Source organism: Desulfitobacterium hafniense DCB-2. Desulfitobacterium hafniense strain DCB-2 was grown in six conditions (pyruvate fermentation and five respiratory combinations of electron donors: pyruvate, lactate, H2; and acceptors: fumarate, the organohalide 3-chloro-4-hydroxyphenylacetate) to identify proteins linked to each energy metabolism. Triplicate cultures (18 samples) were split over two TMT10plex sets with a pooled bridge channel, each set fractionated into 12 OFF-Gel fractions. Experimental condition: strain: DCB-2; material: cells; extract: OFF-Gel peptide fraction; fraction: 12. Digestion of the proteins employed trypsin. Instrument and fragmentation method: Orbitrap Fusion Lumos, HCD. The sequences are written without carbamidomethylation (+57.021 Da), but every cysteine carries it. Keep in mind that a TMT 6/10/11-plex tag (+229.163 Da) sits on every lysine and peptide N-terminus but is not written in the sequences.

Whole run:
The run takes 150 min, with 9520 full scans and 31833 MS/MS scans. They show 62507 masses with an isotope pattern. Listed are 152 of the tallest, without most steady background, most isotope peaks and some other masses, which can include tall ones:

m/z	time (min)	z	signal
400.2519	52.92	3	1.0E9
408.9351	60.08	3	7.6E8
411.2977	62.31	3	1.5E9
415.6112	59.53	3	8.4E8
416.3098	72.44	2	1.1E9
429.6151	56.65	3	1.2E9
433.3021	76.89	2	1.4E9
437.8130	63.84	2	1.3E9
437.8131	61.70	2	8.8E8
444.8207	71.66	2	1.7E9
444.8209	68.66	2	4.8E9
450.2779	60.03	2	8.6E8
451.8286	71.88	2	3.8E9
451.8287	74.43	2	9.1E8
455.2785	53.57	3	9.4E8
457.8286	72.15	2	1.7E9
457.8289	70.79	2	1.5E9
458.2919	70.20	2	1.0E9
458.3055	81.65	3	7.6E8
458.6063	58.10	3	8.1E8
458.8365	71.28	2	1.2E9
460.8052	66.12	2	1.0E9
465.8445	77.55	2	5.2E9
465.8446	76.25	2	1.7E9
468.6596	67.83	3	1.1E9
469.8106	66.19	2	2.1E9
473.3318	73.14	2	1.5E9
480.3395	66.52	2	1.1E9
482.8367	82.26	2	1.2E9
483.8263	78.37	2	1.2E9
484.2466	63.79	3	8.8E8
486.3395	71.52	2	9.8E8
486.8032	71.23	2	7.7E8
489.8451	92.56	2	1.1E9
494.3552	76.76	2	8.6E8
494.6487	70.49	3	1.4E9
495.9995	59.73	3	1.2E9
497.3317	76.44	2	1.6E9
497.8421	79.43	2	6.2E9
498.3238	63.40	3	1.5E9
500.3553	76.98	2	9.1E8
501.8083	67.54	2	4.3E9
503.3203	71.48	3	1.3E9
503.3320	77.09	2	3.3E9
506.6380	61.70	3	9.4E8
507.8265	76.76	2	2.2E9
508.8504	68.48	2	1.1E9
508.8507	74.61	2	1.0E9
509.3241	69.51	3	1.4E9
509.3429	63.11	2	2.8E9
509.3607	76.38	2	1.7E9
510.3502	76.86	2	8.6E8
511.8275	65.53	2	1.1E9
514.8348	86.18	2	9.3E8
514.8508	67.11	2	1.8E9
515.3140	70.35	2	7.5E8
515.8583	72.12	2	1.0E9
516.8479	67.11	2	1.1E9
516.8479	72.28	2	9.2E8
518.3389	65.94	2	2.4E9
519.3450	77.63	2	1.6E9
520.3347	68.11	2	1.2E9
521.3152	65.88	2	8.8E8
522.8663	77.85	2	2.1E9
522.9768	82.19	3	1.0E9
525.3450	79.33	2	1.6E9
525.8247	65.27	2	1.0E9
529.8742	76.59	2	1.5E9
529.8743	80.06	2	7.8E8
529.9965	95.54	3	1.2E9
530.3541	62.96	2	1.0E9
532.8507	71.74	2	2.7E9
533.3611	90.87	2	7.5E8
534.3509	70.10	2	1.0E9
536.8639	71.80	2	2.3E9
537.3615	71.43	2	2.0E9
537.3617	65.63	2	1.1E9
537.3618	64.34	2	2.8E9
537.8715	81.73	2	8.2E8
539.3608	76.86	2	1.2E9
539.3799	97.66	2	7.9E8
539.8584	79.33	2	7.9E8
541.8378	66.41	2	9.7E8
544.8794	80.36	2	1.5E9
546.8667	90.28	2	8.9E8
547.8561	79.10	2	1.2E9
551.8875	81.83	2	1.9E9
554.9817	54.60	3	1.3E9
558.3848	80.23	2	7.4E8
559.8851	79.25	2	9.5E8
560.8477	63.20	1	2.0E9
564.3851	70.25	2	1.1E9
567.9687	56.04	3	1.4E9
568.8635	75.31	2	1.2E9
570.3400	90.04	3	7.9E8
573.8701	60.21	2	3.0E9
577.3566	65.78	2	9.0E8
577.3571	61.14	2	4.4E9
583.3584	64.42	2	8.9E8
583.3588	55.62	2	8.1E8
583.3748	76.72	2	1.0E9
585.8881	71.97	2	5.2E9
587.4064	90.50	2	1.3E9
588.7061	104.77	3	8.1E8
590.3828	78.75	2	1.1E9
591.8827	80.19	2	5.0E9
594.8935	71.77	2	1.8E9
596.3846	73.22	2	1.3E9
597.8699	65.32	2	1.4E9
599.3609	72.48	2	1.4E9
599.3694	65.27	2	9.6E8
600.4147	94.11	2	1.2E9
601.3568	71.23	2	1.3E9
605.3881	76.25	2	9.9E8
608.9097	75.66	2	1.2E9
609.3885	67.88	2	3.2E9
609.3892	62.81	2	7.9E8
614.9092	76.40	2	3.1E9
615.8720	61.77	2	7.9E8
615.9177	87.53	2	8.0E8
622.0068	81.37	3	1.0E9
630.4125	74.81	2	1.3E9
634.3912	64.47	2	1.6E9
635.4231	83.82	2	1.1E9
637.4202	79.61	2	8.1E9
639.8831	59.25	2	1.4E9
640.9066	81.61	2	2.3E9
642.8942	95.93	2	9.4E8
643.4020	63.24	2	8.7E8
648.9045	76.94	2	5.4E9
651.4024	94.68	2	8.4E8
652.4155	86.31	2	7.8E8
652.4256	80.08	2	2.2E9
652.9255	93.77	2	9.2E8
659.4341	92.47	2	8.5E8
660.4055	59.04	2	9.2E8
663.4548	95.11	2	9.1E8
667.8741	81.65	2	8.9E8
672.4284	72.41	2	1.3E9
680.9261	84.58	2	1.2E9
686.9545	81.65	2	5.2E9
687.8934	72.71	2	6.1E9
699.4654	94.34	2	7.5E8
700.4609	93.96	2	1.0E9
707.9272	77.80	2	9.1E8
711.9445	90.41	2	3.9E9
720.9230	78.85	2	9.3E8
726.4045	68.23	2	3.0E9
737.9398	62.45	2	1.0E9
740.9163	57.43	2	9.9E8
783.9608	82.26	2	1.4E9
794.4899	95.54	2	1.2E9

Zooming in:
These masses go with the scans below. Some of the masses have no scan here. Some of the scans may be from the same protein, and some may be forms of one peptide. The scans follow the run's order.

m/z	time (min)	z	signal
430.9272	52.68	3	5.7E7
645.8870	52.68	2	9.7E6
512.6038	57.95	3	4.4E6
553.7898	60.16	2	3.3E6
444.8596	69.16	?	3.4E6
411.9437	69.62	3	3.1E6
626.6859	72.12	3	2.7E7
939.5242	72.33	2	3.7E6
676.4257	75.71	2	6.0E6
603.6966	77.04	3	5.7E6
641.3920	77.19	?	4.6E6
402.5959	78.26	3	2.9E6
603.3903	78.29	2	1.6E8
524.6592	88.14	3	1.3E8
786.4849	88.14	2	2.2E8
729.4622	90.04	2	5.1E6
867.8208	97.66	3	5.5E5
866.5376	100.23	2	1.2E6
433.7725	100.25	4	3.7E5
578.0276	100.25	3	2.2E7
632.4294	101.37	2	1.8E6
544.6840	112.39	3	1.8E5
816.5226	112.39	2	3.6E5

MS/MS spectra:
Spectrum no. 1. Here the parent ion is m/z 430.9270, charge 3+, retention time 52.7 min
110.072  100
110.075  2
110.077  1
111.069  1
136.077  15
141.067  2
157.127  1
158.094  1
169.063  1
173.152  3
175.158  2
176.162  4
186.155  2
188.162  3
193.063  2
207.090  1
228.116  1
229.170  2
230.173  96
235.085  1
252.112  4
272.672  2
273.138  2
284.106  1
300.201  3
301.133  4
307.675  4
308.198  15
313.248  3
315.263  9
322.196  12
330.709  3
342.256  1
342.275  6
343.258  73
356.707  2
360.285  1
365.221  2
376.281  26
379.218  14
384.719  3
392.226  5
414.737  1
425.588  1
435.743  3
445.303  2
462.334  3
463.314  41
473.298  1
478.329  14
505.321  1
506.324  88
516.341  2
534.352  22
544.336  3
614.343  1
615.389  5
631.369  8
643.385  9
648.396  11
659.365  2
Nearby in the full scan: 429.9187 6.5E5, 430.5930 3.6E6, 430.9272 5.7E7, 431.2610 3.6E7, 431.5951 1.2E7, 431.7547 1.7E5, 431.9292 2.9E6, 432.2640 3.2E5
Labelled peaks: immonium H at 110.072, immonium Y at 136.077, cleaved tag at 230.173, int. HN at 252.112, int. YH-CO at 273.138, int. YH at 301.133, a1 at 315.263, b3^2 at 322.196, b1 at 343.258, y1 at 376.281, b4^2 at 379.218, y5-NH3^2 at 384.719, b5^2 at 414.737, y2-H2O at 445.303, y2 at 463.314, a2 at 478.329, b2 at 506.324, y3-H2O at 516.341, y3 at 534.352, a3 at 615.389, y4-NH3 at 631.369, b3 at 643.385, y4 at 648.396
Putative peptide: IYHNASK
Conf.: 0.99
Also possible: none found
From: Glutamate dehydrogenase (Dhaf_4852, B8G0B1)

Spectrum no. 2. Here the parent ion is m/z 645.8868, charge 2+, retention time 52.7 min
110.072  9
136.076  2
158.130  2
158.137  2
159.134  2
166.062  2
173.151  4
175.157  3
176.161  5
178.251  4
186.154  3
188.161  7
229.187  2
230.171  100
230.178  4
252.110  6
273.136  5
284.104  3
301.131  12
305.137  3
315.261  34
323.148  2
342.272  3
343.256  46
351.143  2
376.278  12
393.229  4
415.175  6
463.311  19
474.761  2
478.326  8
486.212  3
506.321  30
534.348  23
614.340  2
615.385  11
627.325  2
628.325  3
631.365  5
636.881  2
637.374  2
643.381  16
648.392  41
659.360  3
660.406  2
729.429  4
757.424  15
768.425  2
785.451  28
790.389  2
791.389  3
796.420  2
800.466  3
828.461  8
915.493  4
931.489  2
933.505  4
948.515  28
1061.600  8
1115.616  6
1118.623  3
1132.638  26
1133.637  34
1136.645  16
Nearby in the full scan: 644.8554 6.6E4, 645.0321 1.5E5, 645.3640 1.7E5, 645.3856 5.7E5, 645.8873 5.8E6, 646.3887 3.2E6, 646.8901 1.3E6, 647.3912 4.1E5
The same neutral mass as scan 1, in a different charge state and at about the same time. Shared peaks include scan 1's b1, b2, b3, y1, y2, y3 and y4.
Labelled peaks: immonium H at 110.072, immonium Y at 136.076, cleaved tag at 230.171, int. HN at 252.110, int. YH-CO at 273.136, int. YH at 301.131, a1 at 315.261, int. HNA at 323.148, b1 at 343.256, y1 at 376.278, y5^2 at 393.229, int. YHN at 415.175, y2 at 463.311, y6^2 at 474.761, a2 at 478.326, int. YHNA at 486.212, b2 at 506.321, y3 at 534.348, a3 at 615.385, y4-NH3 at 631.365, precursor-H2O^2 at 636.881, precursor-NH3^2 at 637.374, b3 at 643.381, y4 at 648.392, a4 at 729.429, b4 at 757.424, y5-NH3 at 768.425, y5 at 785.451, a5 at 800.466, b5 at 828.461, b6 at 915.493, y6-NH3 at 931.489, y6 at 948.515
Putative peptide: IYHNASK
Conf.: 0.99
Also possible: none found
From: Glutamate dehydrogenase (Dhaf_4852, B8G0B1)

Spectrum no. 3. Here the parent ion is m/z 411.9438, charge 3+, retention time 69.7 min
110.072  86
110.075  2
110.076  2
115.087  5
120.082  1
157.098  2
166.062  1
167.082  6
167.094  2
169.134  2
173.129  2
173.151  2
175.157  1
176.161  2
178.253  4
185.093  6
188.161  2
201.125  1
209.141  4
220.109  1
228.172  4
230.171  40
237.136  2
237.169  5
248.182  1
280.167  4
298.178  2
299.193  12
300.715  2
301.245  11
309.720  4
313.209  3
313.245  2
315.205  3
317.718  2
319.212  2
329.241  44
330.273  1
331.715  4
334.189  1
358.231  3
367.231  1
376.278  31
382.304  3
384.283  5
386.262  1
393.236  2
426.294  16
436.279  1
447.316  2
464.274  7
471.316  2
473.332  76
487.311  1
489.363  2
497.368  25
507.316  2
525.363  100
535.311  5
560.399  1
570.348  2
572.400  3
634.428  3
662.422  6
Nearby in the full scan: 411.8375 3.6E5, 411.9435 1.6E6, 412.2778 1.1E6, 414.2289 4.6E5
Labelled peaks: immonium H at 110.072, int. VH-CO at 209.141, cleaved tag at 230.171, int. VH at 237.136, y2^2 at 237.169, a1 at 301.245, b1 at 329.241, b4^2 at 331.715, int. PVH at 334.189, y1 at 376.278, b2 at 426.294, y2 at 473.332, a3 at 497.368, b3 at 525.363, y3 at 572.400, a4 at 634.428, b4 at 662.422
Putative peptide: VPVHVPK
Conf.: 0.95
Also possible: none found
From: Uncharacterized protein (Dhaf_0948, B8FYC4)

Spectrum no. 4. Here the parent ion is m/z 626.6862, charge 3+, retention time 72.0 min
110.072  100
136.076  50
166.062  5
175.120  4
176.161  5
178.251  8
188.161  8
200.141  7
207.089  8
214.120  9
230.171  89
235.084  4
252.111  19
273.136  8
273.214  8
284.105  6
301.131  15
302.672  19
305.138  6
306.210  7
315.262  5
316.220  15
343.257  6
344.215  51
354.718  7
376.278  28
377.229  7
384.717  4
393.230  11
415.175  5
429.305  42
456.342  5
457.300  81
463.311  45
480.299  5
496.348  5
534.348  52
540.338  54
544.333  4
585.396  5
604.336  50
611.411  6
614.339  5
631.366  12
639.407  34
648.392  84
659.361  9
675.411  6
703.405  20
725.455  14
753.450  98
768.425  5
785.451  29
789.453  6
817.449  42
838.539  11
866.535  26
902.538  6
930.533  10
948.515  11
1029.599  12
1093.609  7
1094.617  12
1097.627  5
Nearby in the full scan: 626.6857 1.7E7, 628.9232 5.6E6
Compared with scan 1, this peptide measures about 587.28 Da heavier. The peaks in common include scan 1's y1, y2, y3 and y4. Shifted by that mass: scan 1's b1 to 930.533 (b6 here).
Labelled peaks: immonium H at 110.072, immonium Y at 136.076, int. VN at 214.120, cleaved tag at 230.171, int. HN at 252.111, int. YH-CO at 273.136, int. YH at 301.131, a1 at 316.220, b1 at 344.215, y1 at 376.278, y5-NH3^2 at 384.717, y5^2 at 393.230, int. YHN at 415.175, a2 at 429.305, b2 at 457.300, y2 at 463.311, y3 at 534.348, b3-CH4SO at 540.338, b3 at 604.336, y4-NH3 at 631.366, b4-CH4SO at 639.407, y4 at 648.392, a4 at 675.411, b4 at 703.405, b5-CH4SO at 753.450, y5-NH3 at 768.425, y5 at 785.451, a5 at 789.453, b5 at 817.449, b6-CH4SO at 866.535, a6 at 902.538, b6 at 930.533, y6 at 948.515, b7-CH4SO at 1029.599
Putative peptide: NIM(ox)VNIYHNASK
Conf.: 0.99
Also possible: none found
From: Glutamate dehydrogenase (Dhaf_4852, B8G0B1)

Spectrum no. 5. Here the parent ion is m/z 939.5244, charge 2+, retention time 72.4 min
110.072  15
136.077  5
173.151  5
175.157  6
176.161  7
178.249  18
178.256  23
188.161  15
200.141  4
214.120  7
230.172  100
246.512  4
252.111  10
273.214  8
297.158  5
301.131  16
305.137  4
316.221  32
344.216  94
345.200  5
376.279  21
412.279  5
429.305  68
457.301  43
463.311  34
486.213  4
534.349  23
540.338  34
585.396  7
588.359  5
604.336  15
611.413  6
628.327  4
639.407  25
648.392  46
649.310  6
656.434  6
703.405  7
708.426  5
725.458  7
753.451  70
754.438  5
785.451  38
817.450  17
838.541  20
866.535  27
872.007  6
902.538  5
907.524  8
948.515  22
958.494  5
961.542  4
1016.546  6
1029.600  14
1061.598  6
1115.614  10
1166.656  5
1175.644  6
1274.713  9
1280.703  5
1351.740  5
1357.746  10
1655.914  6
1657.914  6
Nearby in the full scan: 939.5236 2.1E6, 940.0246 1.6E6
Same neutral mass as scan 4, at another charge and at about the same time. Shared peaks include that scan's b4, b5, y1, y2, y3, y4, y5 and y6.
Labelled peaks: immonium H at 110.072, immonium Y at 136.077, int. VN at 214.120, cleaved tag at 230.172, int. HN at 252.111, int. YH at 301.131, a1 at 316.221, b1 at 344.216, y1 at 376.279, a2 at 429.305, b2 at 457.301, y2 at 463.311, int. YHNA at 486.213, y3 at 534.349, b3-CH4SO at 540.338, b3 at 604.336, b4-CH4SO at 639.407, y4 at 648.392, b4 at 703.405, b5-CH4SO at 753.451, y5 at 785.451, b5 at 817.450, b6-CH4SO at 866.535, precursor-CH4SO^2 at 907.524, y6 at 948.515, b7-CH4SO at 1029.600, y7 at 1061.598, b8-CH4SO at 1166.656, y8 at 1175.644, y9 at 1274.713, b9-CH4SO at 1280.703, b10-CH4SO at 1351.740, y10-CH4SO at 1357.746
Putative peptide: NIM(ox)VNIYHNASK
Conf.: 0.99
Also possible: none found
From: Glutamate dehydrogenase (Dhaf_4852, B8G0B1)

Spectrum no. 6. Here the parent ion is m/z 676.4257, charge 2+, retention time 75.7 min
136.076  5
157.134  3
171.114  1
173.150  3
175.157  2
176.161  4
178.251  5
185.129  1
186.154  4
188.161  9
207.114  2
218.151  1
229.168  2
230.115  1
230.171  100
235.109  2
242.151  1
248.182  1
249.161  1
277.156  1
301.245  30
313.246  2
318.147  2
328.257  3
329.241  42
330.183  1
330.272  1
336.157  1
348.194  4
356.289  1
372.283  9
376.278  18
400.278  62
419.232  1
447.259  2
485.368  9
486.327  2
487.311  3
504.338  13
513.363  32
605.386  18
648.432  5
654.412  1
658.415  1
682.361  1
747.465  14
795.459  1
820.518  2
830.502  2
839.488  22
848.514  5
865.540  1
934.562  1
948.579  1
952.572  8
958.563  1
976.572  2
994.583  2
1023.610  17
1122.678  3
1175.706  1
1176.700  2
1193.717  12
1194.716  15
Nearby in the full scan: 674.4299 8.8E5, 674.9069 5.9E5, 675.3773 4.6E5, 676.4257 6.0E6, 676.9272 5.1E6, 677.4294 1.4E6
Labelled peaks: immonium Y at 136.076, int. AI-CO at 157.134, int. AI at 185.129, int. YA-CO at 207.114, int. TQ at 230.115, cleaved tag at 230.171, int. YA at 235.109, int. IY-CO at 249.161, int. IY at 277.156, a1 at 301.245, int. YAT-H2O at 318.147, b1 at 329.241, int. YAT at 336.157, int. AIY at 348.194, a2 at 372.283, y1 at 376.278, b2 at 400.278, int. AIYA at 419.232, a3 at 485.368, y2-H2O at 486.327, y2-NH3 at 487.311, y2 at 504.338, b3 at 513.363, y3 at 605.386, b4-H2O at 658.415, b5 at 747.465, a6 at 820.518, b6-H2O at 830.502, y5 at 839.488, b6 at 848.514, y6-H2O at 934.562, a7 at 948.579, y6 at 952.572, b7-H2O at 958.563, b7 at 976.572, y7 at 1023.610
Putative peptide: VAIYATQK
Conf.: 0.99
Also possible: none found
From: Glutamate dehydrogenase (Dhaf_4852, B8G0B1)

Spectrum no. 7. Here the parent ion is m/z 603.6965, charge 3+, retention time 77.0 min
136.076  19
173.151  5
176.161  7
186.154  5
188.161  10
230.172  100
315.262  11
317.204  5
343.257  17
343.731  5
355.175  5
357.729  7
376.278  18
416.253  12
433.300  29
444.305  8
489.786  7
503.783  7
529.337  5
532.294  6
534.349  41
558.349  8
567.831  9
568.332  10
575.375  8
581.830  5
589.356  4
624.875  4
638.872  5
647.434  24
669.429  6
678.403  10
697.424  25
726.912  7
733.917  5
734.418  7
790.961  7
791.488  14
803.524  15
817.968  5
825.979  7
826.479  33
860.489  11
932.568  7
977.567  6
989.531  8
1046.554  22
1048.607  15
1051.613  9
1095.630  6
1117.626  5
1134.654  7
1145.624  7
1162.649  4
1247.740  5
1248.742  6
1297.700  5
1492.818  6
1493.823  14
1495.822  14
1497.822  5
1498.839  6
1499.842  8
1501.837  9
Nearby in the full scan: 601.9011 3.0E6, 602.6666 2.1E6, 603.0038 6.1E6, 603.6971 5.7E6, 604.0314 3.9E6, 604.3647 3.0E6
Labelled peaks: immonium Y at 136.076, cleaved tag at 230.172, a1 at 315.262, b1 at 343.257, b4^2 at 357.729, y1 at 376.278, y2 at 433.300, b2 at 444.305, b6^2 at 503.783, b7^2 at 532.294, y3 at 534.349, b3 at 558.349, b8^2 at 581.830, y4 at 647.434, b4-NH3 at 697.424, y11^2 at 733.917, y11^2 iso1 at 734.418, y6 at 803.524, b5-NH3 at 860.489, y7 at 932.568, b6-NH3 at 989.531, b7-NH3 at 1046.554, y8 at 1095.630, a8 at 1134.654, b8-NH3 at 1145.624, b8 at 1162.649
Putative peptide: ITNRYEGVLTGK
Conf.: 0.99
Also possible: none found
From: Glutamate dehydrogenase (Dhaf_4852, B8G0B1)

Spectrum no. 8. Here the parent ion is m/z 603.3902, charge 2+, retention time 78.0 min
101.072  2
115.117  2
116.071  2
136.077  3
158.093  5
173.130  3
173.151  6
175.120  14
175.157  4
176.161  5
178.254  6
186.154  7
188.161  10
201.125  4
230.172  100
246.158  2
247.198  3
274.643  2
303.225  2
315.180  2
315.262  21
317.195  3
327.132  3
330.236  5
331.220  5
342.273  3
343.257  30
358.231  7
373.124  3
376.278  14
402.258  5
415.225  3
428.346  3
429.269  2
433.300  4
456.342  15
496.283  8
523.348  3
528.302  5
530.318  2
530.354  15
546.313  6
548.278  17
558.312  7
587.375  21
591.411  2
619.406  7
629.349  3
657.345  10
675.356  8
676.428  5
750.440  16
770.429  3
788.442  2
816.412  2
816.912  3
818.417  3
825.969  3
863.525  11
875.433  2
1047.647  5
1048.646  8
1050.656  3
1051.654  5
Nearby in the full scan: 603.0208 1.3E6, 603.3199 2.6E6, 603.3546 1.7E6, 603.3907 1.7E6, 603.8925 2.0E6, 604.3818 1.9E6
Labelled peaks: immonium Y at 136.077, cleaved tag at 230.172, a1 at 315.262, b1 at 343.257, y1 at 376.278, a2 at 428.346, y2 at 433.300, b2 at 456.342, y3 at 530.354, y4 at 587.375, a3 at 591.411, b3 at 619.406, b4 at 676.428, y5 at 750.440, y6 at 863.525
Putative peptide: IIYGPGK
Conf.: 0.99
Also possible: none found
From: Glutamate dehydrogenase (Dhaf_4852, B8G0B1)

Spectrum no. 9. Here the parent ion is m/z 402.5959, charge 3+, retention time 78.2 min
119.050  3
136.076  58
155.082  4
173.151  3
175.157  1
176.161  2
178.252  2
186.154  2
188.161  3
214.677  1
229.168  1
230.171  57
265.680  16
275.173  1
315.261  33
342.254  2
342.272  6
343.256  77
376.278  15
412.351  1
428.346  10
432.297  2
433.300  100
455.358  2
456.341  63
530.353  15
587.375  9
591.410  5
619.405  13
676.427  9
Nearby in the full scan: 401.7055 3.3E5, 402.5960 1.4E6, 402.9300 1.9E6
Same neutral mass as scan 8, at another charge and at about the same time. Shared peaks include scan 8's b1, b2, b3, b4, y1, y2, y3 and y4.
Labelled peaks: immonium Y at 136.076, int. GP at 155.082, cleaved tag at 230.171, y3^2 at 265.680, a1 at 315.261, b1 at 343.256, y1 at 376.278, a2 at 428.346, y2 at 433.300, b2 at 456.341, y3 at 530.353, y4 at 587.375, a3 at 591.410, b3 at 619.405, b4 at 676.427
Putative peptide: IIYGPGK
Conf.: 0.99
Also possible: none found
From: Glutamate dehydrogenase (Dhaf_4852, B8G0B1)

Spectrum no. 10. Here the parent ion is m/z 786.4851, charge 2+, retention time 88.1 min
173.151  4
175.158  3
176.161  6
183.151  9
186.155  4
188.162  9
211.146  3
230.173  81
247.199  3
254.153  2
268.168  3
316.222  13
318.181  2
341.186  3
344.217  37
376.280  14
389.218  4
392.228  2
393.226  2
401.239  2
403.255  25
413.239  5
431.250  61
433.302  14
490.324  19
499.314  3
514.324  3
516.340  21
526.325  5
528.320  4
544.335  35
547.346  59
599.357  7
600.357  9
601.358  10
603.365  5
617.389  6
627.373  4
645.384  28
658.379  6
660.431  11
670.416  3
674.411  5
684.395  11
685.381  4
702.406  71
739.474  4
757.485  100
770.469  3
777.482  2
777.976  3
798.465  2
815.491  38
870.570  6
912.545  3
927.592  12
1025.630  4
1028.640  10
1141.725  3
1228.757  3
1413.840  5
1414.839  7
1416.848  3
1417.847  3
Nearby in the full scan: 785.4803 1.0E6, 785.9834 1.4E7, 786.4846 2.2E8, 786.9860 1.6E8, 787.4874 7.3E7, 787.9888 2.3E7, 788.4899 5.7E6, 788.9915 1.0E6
Labelled peaks: int. LP-CO at 183.151, int. LP at 211.146, cleaved tag at 230.173, int. GLP at 268.168, a1 at 316.222, b1 at 344.217, y1 at 376.280, a2 at 403.255, b2-H2O at 413.239, b2 at 431.250, y2 at 433.302, y3 at 490.324, a3 at 516.340, b3-H2O at 526.325, b3 at 544.335, y4 at 547.346, a4 at 617.389, b4-H2O at 627.373, b4 at 645.384, y5 at 660.431, a5 at 674.411, b5-H2O at 684.395, b5-NH3 at 685.381, b5 at 702.406, y6 at 757.485, precursor-H2O^2 at 777.482, precursor-NH3^2 at 777.976, b6-NH3 at 798.465, b6 at 815.491, y7 at 870.570, b7 at 912.545, y8 at 927.592, b8 at 1025.630, y9 at 1028.640, y10 at 1141.725, y11 at 1228.757
Putative peptide: NSLTGLPIGGGK
Conf.: 0.99
Also possible: none found
From: Glutamate dehydrogenase (Dhaf_4852, B8G0B1)

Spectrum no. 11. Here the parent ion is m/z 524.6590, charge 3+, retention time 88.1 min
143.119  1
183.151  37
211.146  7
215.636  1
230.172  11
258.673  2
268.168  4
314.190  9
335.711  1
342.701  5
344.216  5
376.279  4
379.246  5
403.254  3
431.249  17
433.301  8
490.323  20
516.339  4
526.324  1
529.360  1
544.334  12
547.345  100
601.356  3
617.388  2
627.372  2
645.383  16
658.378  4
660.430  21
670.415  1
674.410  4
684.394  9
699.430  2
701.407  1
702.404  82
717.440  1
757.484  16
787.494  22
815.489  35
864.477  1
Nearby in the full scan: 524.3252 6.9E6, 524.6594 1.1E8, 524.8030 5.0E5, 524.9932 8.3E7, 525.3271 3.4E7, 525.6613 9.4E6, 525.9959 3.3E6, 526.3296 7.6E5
The same neutral mass as scan 10, in a different charge state and at about the same time. The peaks in common include that scan's b5, b6, y1, y2, y3, y4, y5 and y6.
Labelled peaks: int. LP-CO at 183.151, int. LP at 211.146, cleaved tag at 230.172, int. GLP at 268.168, b1 at 344.216, y1 at 376.279, y6^2 at 379.246, a2 at 403.254, b2 at 431.249, y2 at 433.301, y3 at 490.323, a3 at 516.339, b3-H2O at 526.324, b3 at 544.334, y4 at 547.345, a4 at 617.388, b4-H2O at 627.372, b4 at 645.383, y5 at 660.430, a5 at 674.410, b5-H2O at 684.394, b5 at 702.404, y6 at 757.484, a6 at 787.494, b6 at 815.489
Putative peptide: NSLTGLPIGGGK
Conf.: 0.99
Also possible: none found
From: Glutamate dehydrogenase (Dhaf_4852, B8G0B1)

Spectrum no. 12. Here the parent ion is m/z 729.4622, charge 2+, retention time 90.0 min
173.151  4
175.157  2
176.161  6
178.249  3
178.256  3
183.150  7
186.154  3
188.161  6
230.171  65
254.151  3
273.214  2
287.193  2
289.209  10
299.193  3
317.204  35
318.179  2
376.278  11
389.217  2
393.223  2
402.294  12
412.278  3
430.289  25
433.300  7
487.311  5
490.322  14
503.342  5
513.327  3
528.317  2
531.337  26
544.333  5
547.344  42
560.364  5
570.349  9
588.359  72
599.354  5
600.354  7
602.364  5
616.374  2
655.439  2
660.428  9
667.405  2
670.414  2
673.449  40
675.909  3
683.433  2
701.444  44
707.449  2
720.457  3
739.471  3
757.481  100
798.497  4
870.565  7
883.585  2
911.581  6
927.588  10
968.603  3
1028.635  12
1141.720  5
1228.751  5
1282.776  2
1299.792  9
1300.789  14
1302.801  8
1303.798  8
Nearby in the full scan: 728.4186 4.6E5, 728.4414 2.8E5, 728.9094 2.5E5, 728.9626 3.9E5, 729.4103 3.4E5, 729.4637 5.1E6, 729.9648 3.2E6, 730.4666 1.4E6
Relative to scan 11, the neutral mass is about 114.05 Da lighter. Recurring here: scan 11's y1, y2, y3, y4, y5 and y6. Shifted by that mass: that scan's b2 to 317.204 (b1 here), b3 to 430.289 (b2 here), b4 to 531.337 (b3 here), b5 to 588.359 (b4 here), b6 to 701.444 (b5 here).
Labelled peaks: cleaved tag at 230.171, a1 at 289.209, b1 at 317.204, y1 at 376.278, a2 at 402.294, b2-H2O at 412.278, b2 at 430.289, y2 at 433.300, y3 at 490.322, a3 at 503.342, b3-H2O at 513.327, b3 at 531.337, y4 at 547.344, a4 at 560.364, b4-H2O at 570.349, b4 at 588.359, y5 at 660.428, a5 at 673.449, b5-H2O at 683.433, b5 at 701.444, precursor-H2O^2 at 720.457, y6 at 757.481, b6 at 798.497, y7 at 870.565, a7 at 883.585, b7 at 911.581, y8 at 927.588, b8 at 968.603, y9 at 1028.635, y10 at 1141.720
Putative peptide: SLTGLPIGGGK
Conf.: 0.99
Also possible: none found
From: Glutamate dehydrogenase (Dhaf_4852, B8G0B1)

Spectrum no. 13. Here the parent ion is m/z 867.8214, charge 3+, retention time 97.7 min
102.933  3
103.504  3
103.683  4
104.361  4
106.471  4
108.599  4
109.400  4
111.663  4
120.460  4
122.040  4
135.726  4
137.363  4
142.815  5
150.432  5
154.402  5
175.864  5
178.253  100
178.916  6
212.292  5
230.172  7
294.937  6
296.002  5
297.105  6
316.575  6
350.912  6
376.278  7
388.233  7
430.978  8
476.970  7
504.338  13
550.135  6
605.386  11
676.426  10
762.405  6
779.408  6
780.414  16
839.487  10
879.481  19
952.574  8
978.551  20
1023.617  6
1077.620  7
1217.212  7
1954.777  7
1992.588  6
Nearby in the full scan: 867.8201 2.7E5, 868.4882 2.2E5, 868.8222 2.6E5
Compared with scan 6, this peptide measures about 1249.61 Da heavier. Recurring here: that scan's y1, y2, y3, y5, y6 and y7.
Labelled peaks: cleaved tag at 230.172, y1 at 376.278, y2 at 504.338, y3 at 605.386, y4 at 676.426, b6-H2O at 762.405, b6 at 780.414, y5 at 839.487, b7 at 879.481, y6 at 952.574, b8 at 978.551, y7 at 1023.617, b9 at 1077.620
Putative peptide: SFSGATVVVSGSGNVAIYATQK
Conf.: 0.99
Also possible: none found
From: Glutamate dehydrogenase (Dhaf_4852, B8G0B1)

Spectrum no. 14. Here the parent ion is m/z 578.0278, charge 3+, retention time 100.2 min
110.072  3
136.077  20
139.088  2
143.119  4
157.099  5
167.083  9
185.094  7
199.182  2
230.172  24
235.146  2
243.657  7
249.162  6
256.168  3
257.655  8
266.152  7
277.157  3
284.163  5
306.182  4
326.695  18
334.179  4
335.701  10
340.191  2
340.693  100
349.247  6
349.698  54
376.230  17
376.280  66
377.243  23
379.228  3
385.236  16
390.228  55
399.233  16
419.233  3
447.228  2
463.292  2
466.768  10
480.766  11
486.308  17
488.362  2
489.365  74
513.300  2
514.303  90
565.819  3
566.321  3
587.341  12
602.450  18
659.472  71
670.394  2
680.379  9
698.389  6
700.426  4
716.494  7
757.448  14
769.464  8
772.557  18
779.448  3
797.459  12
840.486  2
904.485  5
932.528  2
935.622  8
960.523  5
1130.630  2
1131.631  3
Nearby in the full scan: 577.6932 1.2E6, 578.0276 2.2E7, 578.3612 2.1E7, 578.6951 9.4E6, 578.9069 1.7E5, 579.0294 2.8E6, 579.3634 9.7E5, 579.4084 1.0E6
Labelled peaks: immonium H at 110.072, immonium Y at 136.077, int. PS-CO at 157.099, int. PS-H2O at 167.083, int. PS at 185.094, cleaved tag at 230.172, int. YL-CO at 249.162, b2^2 at 257.655, int. PSV-H2O at 266.152, int. YL at 277.157, int. PSV at 284.163, b3^2 at 306.182, int. YLG at 334.179, b4-H2O^2 at 340.693, a1 at 349.247, b4^2 at 349.698, y1 at 376.280, b1 at 377.243, b5-H2O^2 at 390.228, b5^2 at 399.233, int. PSVY at 447.228, b6^2 at 480.766, a2 at 486.308, y2 at 489.365, b2 at 514.303, b8^2 at 565.819, b8^2 iso1 at 566.321, y3 at 602.450, y4 at 659.472, a4 at 670.394, b4-H2O at 680.379, b4 at 698.389, a5 at 769.464, y5 at 772.557, b5-H2O at 779.448, b5 at 797.459, a6 at 932.528, y6 at 935.622, b6 at 960.523, b8 at 1130.630, b8 iso1 at 1131.631
Putative peptide: FHPSVYLGIIK
Conf.: 0.99
Also possible: none found
From: Glutamate dehydrogenase (Dhaf_4852, B8G0B1)
Likely also present: AGGTALGM(ox)INLLK, charge 3, m/z 578.36; its peaks: b5 at 587.341, b6 at 700.426, y4 at 716.494, b7 at 757.448, b8 at 904.485

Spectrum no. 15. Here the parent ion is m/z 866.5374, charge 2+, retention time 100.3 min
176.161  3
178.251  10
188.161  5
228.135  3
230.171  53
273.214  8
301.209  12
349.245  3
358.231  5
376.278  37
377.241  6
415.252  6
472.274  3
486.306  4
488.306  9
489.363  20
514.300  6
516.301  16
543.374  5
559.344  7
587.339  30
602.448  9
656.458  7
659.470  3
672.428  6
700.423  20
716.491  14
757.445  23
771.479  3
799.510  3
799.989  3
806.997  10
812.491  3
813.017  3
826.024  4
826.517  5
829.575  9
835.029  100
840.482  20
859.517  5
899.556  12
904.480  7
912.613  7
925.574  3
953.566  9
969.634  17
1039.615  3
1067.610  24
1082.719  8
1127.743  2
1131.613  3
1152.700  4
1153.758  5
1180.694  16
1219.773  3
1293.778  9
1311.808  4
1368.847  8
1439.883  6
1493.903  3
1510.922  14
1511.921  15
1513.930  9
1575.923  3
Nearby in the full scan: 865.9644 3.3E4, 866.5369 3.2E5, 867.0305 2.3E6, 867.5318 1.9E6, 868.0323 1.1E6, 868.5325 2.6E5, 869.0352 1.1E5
The same neutral mass as scan 14, in a different charge state and at about the same time. The peaks in common include that scan's b1, b2, y1, y2, y3 and y4.
Labelled peaks: cleaved tag at 230.171, a1 at 349.245, y1 at 376.278, b1 at 377.241, a2 at 486.306, y2 at 489.363, b2 at 514.300, y3 at 602.448, y4 at 659.470
Putative peptide: FHPSVYLGIIK
Conf.: 0.90
Also possible: none found
From: Glutamate dehydrogenase (Dhaf_4852, B8G0B1)
Likely also present: AGGTALGM(ox)INLLK, charge 2, m/z 867.03; its peaks: b2 at 358.231, b3 at 415.252, b4 at 516.301, b5 at 587.339, b6 at 700.423, y4 at 716.491, b7 at 757.445, y5 at 829.575, b8 at 904.480, b10 at 1131.613

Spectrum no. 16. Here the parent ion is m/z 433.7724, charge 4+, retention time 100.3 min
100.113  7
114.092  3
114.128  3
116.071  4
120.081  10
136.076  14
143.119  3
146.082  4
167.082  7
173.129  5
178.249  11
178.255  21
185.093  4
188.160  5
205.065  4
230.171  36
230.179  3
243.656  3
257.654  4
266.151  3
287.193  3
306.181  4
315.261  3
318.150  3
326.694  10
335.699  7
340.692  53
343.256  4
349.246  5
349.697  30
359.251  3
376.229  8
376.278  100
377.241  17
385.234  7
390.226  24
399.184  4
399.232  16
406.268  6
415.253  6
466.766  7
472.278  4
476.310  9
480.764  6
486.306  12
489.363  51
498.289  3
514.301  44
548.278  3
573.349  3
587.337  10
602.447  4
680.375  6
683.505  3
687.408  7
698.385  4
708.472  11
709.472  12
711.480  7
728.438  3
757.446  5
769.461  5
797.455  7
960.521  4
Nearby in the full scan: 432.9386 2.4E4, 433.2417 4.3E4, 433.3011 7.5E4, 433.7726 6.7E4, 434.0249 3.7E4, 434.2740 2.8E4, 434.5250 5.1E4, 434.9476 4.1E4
The same neutral mass as scan 15, at another charge and at about the same time. Shared peaks include scan 15's b1, b2, y1, y2 and y3.
Labelled peaks: immonium F at 120.081, immonium Y at 136.076, int. PS-H2O at 167.082, int. PS at 185.093, cleaved tag at 230.171, b2^2 at 257.654, b3^2 at 306.181, b4-H2O^2 at 340.692, a1 at 349.246, b4^2 at 349.697, y1-NH3 at 359.251, int. VYL at 376.229, y1 at 376.278, b1 at 377.241, b5-H2O^2 at 390.226, b5^2 at 399.232, b6^2 at 480.764, a2 at 486.306, y2 at 489.363, b2 at 514.301, y3 at 602.447, b4-H2O at 680.375, b4 at 698.385, a5 at 769.461, b5 at 797.455, b6 at 960.521
Putative peptide: FHPSVYLGIIK
Conf.: 0.99
Also possible: none found
From: Glutamate dehydrogenase (Dhaf_4852, B8G0B1)

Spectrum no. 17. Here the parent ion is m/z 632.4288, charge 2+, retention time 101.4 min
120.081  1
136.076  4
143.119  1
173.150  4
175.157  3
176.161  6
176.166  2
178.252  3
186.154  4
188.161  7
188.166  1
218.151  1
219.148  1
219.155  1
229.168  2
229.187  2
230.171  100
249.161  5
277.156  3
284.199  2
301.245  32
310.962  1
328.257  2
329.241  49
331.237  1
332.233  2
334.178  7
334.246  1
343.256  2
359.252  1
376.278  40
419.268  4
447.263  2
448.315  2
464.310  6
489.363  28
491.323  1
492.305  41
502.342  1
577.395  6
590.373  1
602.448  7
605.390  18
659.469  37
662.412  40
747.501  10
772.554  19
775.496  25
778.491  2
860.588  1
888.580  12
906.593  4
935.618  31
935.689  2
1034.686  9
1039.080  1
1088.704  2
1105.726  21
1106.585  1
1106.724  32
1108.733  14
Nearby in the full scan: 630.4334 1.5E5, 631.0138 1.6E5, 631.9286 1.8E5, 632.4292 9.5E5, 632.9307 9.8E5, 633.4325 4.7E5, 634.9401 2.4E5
Against scan 15, the neutral mass is about 468.22 Da lighter. Shared peaks include that scan's y1, y2, y3 and y4.
Labelled peaks: immonium Y at 136.076, cleaved tag at 230.171, int. YL-CO at 249.161, int. YL at 277.156, int. LGI at 284.199, a1 at 301.245, b1 at 329.241, int. YLG at 334.178, y1-NH3 at 359.252, y1 at 376.278, int. YLGI at 447.263, a2 at 464.310, y2 at 489.363, b2 at 492.305, a3 at 577.395, y3 at 602.448, b3 at 605.390, y4 at 659.469, b4 at 662.412, a5 at 747.501, y5 at 772.554, b5 at 775.496, a6 at 860.588, b6 at 888.580, y6 at 935.618
Putative peptide: VYLGIIK
Conf.: 0.99
Also possible: none found
From: Glutamate dehydrogenase (Dhaf_4852, B8G0B1)

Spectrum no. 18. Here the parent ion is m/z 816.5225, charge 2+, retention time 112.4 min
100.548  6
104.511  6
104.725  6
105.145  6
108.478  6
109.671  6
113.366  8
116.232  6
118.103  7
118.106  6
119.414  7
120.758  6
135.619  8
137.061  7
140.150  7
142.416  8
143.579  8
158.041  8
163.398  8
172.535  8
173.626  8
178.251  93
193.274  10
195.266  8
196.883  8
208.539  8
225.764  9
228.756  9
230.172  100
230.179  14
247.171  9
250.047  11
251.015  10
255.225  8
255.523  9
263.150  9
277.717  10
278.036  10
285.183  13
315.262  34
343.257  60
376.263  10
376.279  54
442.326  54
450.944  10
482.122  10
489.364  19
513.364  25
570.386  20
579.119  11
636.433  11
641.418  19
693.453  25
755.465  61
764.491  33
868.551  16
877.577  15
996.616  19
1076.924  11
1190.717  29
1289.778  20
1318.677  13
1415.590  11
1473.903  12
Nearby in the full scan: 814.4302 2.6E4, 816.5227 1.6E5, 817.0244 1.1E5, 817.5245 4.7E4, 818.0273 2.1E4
Labelled peaks: cleaved tag at 230.172, a1 at 315.262, b1 at 343.257, y1 at 376.279, b2 at 442.326, y2 at 489.364, b3 at 513.364, b4 at 570.386, y3 at 636.433, b5 at 641.418, y4 at 693.453, b6 at 755.465, y5 at 764.491, b7 at 868.551, y6 at 877.577, b9 at 996.616, y10 at 1190.717, y11 at 1289.778
Putative peptide: LVAGANIAGFLK
Conf.: 0.99
Also possible: none found
From: Glutamate dehydrogenase (Dhaf_4852, B8G0B1)

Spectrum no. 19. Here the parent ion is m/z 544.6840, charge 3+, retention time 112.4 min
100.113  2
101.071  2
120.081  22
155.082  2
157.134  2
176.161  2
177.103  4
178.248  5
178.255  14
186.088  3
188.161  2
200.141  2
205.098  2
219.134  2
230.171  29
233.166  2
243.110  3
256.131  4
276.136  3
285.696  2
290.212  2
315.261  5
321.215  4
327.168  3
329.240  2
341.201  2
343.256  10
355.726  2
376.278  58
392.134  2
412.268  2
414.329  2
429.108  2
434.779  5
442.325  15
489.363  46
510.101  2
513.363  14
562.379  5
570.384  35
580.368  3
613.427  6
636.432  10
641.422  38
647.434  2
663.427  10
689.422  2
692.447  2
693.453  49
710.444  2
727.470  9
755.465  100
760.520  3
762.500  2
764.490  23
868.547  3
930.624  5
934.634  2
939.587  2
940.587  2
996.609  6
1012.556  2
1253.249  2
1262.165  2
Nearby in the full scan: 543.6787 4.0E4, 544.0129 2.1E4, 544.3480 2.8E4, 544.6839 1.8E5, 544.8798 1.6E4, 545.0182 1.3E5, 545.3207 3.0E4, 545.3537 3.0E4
Same neutral mass as scan 18, in a different charge state and at about the same time. Recurring here: that scan's b6, b7, b9, y1, y2, y3, y4 and y5.
Labelled peaks: immonium F at 120.081, int. GF-CO at 177.103, int. AN at 186.088, int. GF at 205.098, cleaved tag at 230.171, int. GAN at 243.110, int. AGF at 276.136, a1 at 315.261, b1 at 343.256, y1 at 376.278, a2 at 414.329, b2 at 442.325, y2 at 489.363, b3 at 513.363, b4 at 570.384, a5 at 613.427, y3 at 636.432, b5 at 641.422, y4 at 693.453, a6 at 727.470, b6 at 755.465, y5 at 764.490, b7 at 868.547, b8 at 939.587, b8 iso1 at 940.587, b9 at 996.609
Putative peptide: LVAGANIAGFLK
Conf.: 0.99
Also possible: none found
From: Glutamate dehydrogenase (Dhaf_4852, B8G0B1)

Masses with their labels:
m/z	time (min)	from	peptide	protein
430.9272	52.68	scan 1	IYHNASK	Glutamate dehydrogenase (B8G0B1)
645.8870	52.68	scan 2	IYHNASK	Glutamate dehydrogenase (B8G0B1)
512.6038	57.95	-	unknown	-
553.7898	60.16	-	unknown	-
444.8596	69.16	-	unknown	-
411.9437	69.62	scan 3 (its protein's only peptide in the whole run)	VPVHVPK	Uncharacterized protein (B8FYC4) (rests on one peptide)
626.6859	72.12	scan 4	NIM(ox)VNIYHNASK	Glutamate dehydrogenase (B8G0B1)
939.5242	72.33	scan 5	NIM(ox)VNIYHNASK	Glutamate dehydrogenase (B8G0B1)
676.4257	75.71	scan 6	VAIYATQK	Glutamate dehydrogenase (B8G0B1)
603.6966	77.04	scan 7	ITNRYEGVLTGK	Glutamate dehydrogenase (B8G0B1)
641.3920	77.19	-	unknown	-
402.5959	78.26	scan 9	IIYGPGK	Glutamate dehydrogenase (B8G0B1)
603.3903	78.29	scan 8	IIYGPGK	Glutamate dehydrogenase (B8G0B1)
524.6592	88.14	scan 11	NSLTGLPIGGGK	Glutamate dehydrogenase (B8G0B1)
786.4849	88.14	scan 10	NSLTGLPIGGGK	Glutamate dehydrogenase (B8G0B1)
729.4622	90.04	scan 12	SLTGLPIGGGK	Glutamate dehydrogenase (B8G0B1)
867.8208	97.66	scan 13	SFSGATVVVSGSGNVAIYATQK	Glutamate dehydrogenase (B8G0B1)
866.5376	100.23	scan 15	FHPSVYLGIIK	Glutamate dehydrogenase (B8G0B1)
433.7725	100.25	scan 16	FHPSVYLGIIK	Glutamate dehydrogenase (B8G0B1)
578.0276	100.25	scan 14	FHPSVYLGIIK	Glutamate dehydrogenase (B8G0B1)
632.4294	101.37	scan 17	VYLGIIK	Glutamate dehydrogenase (B8G0B1)
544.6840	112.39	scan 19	LVAGANIAGFLK	Glutamate dehydrogenase (B8G0B1)
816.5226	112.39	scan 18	LVAGANIAGFLK	Glutamate dehydrogenase (B8G0B1)

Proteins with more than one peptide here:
- Scans 1, 2, 4, 5, 6, 7, 8, 9, 10, 11, 12, 13, 14, 15, 16, 17, 18 and 19: 11 peptides of Glutamate dehydrogenase (Dhaf_4852, B8G0B1). These scans cover residues 94-104, 114-125, 183-194, 226-247, 360-366, 400-411 and 422-433 of its 444 residues.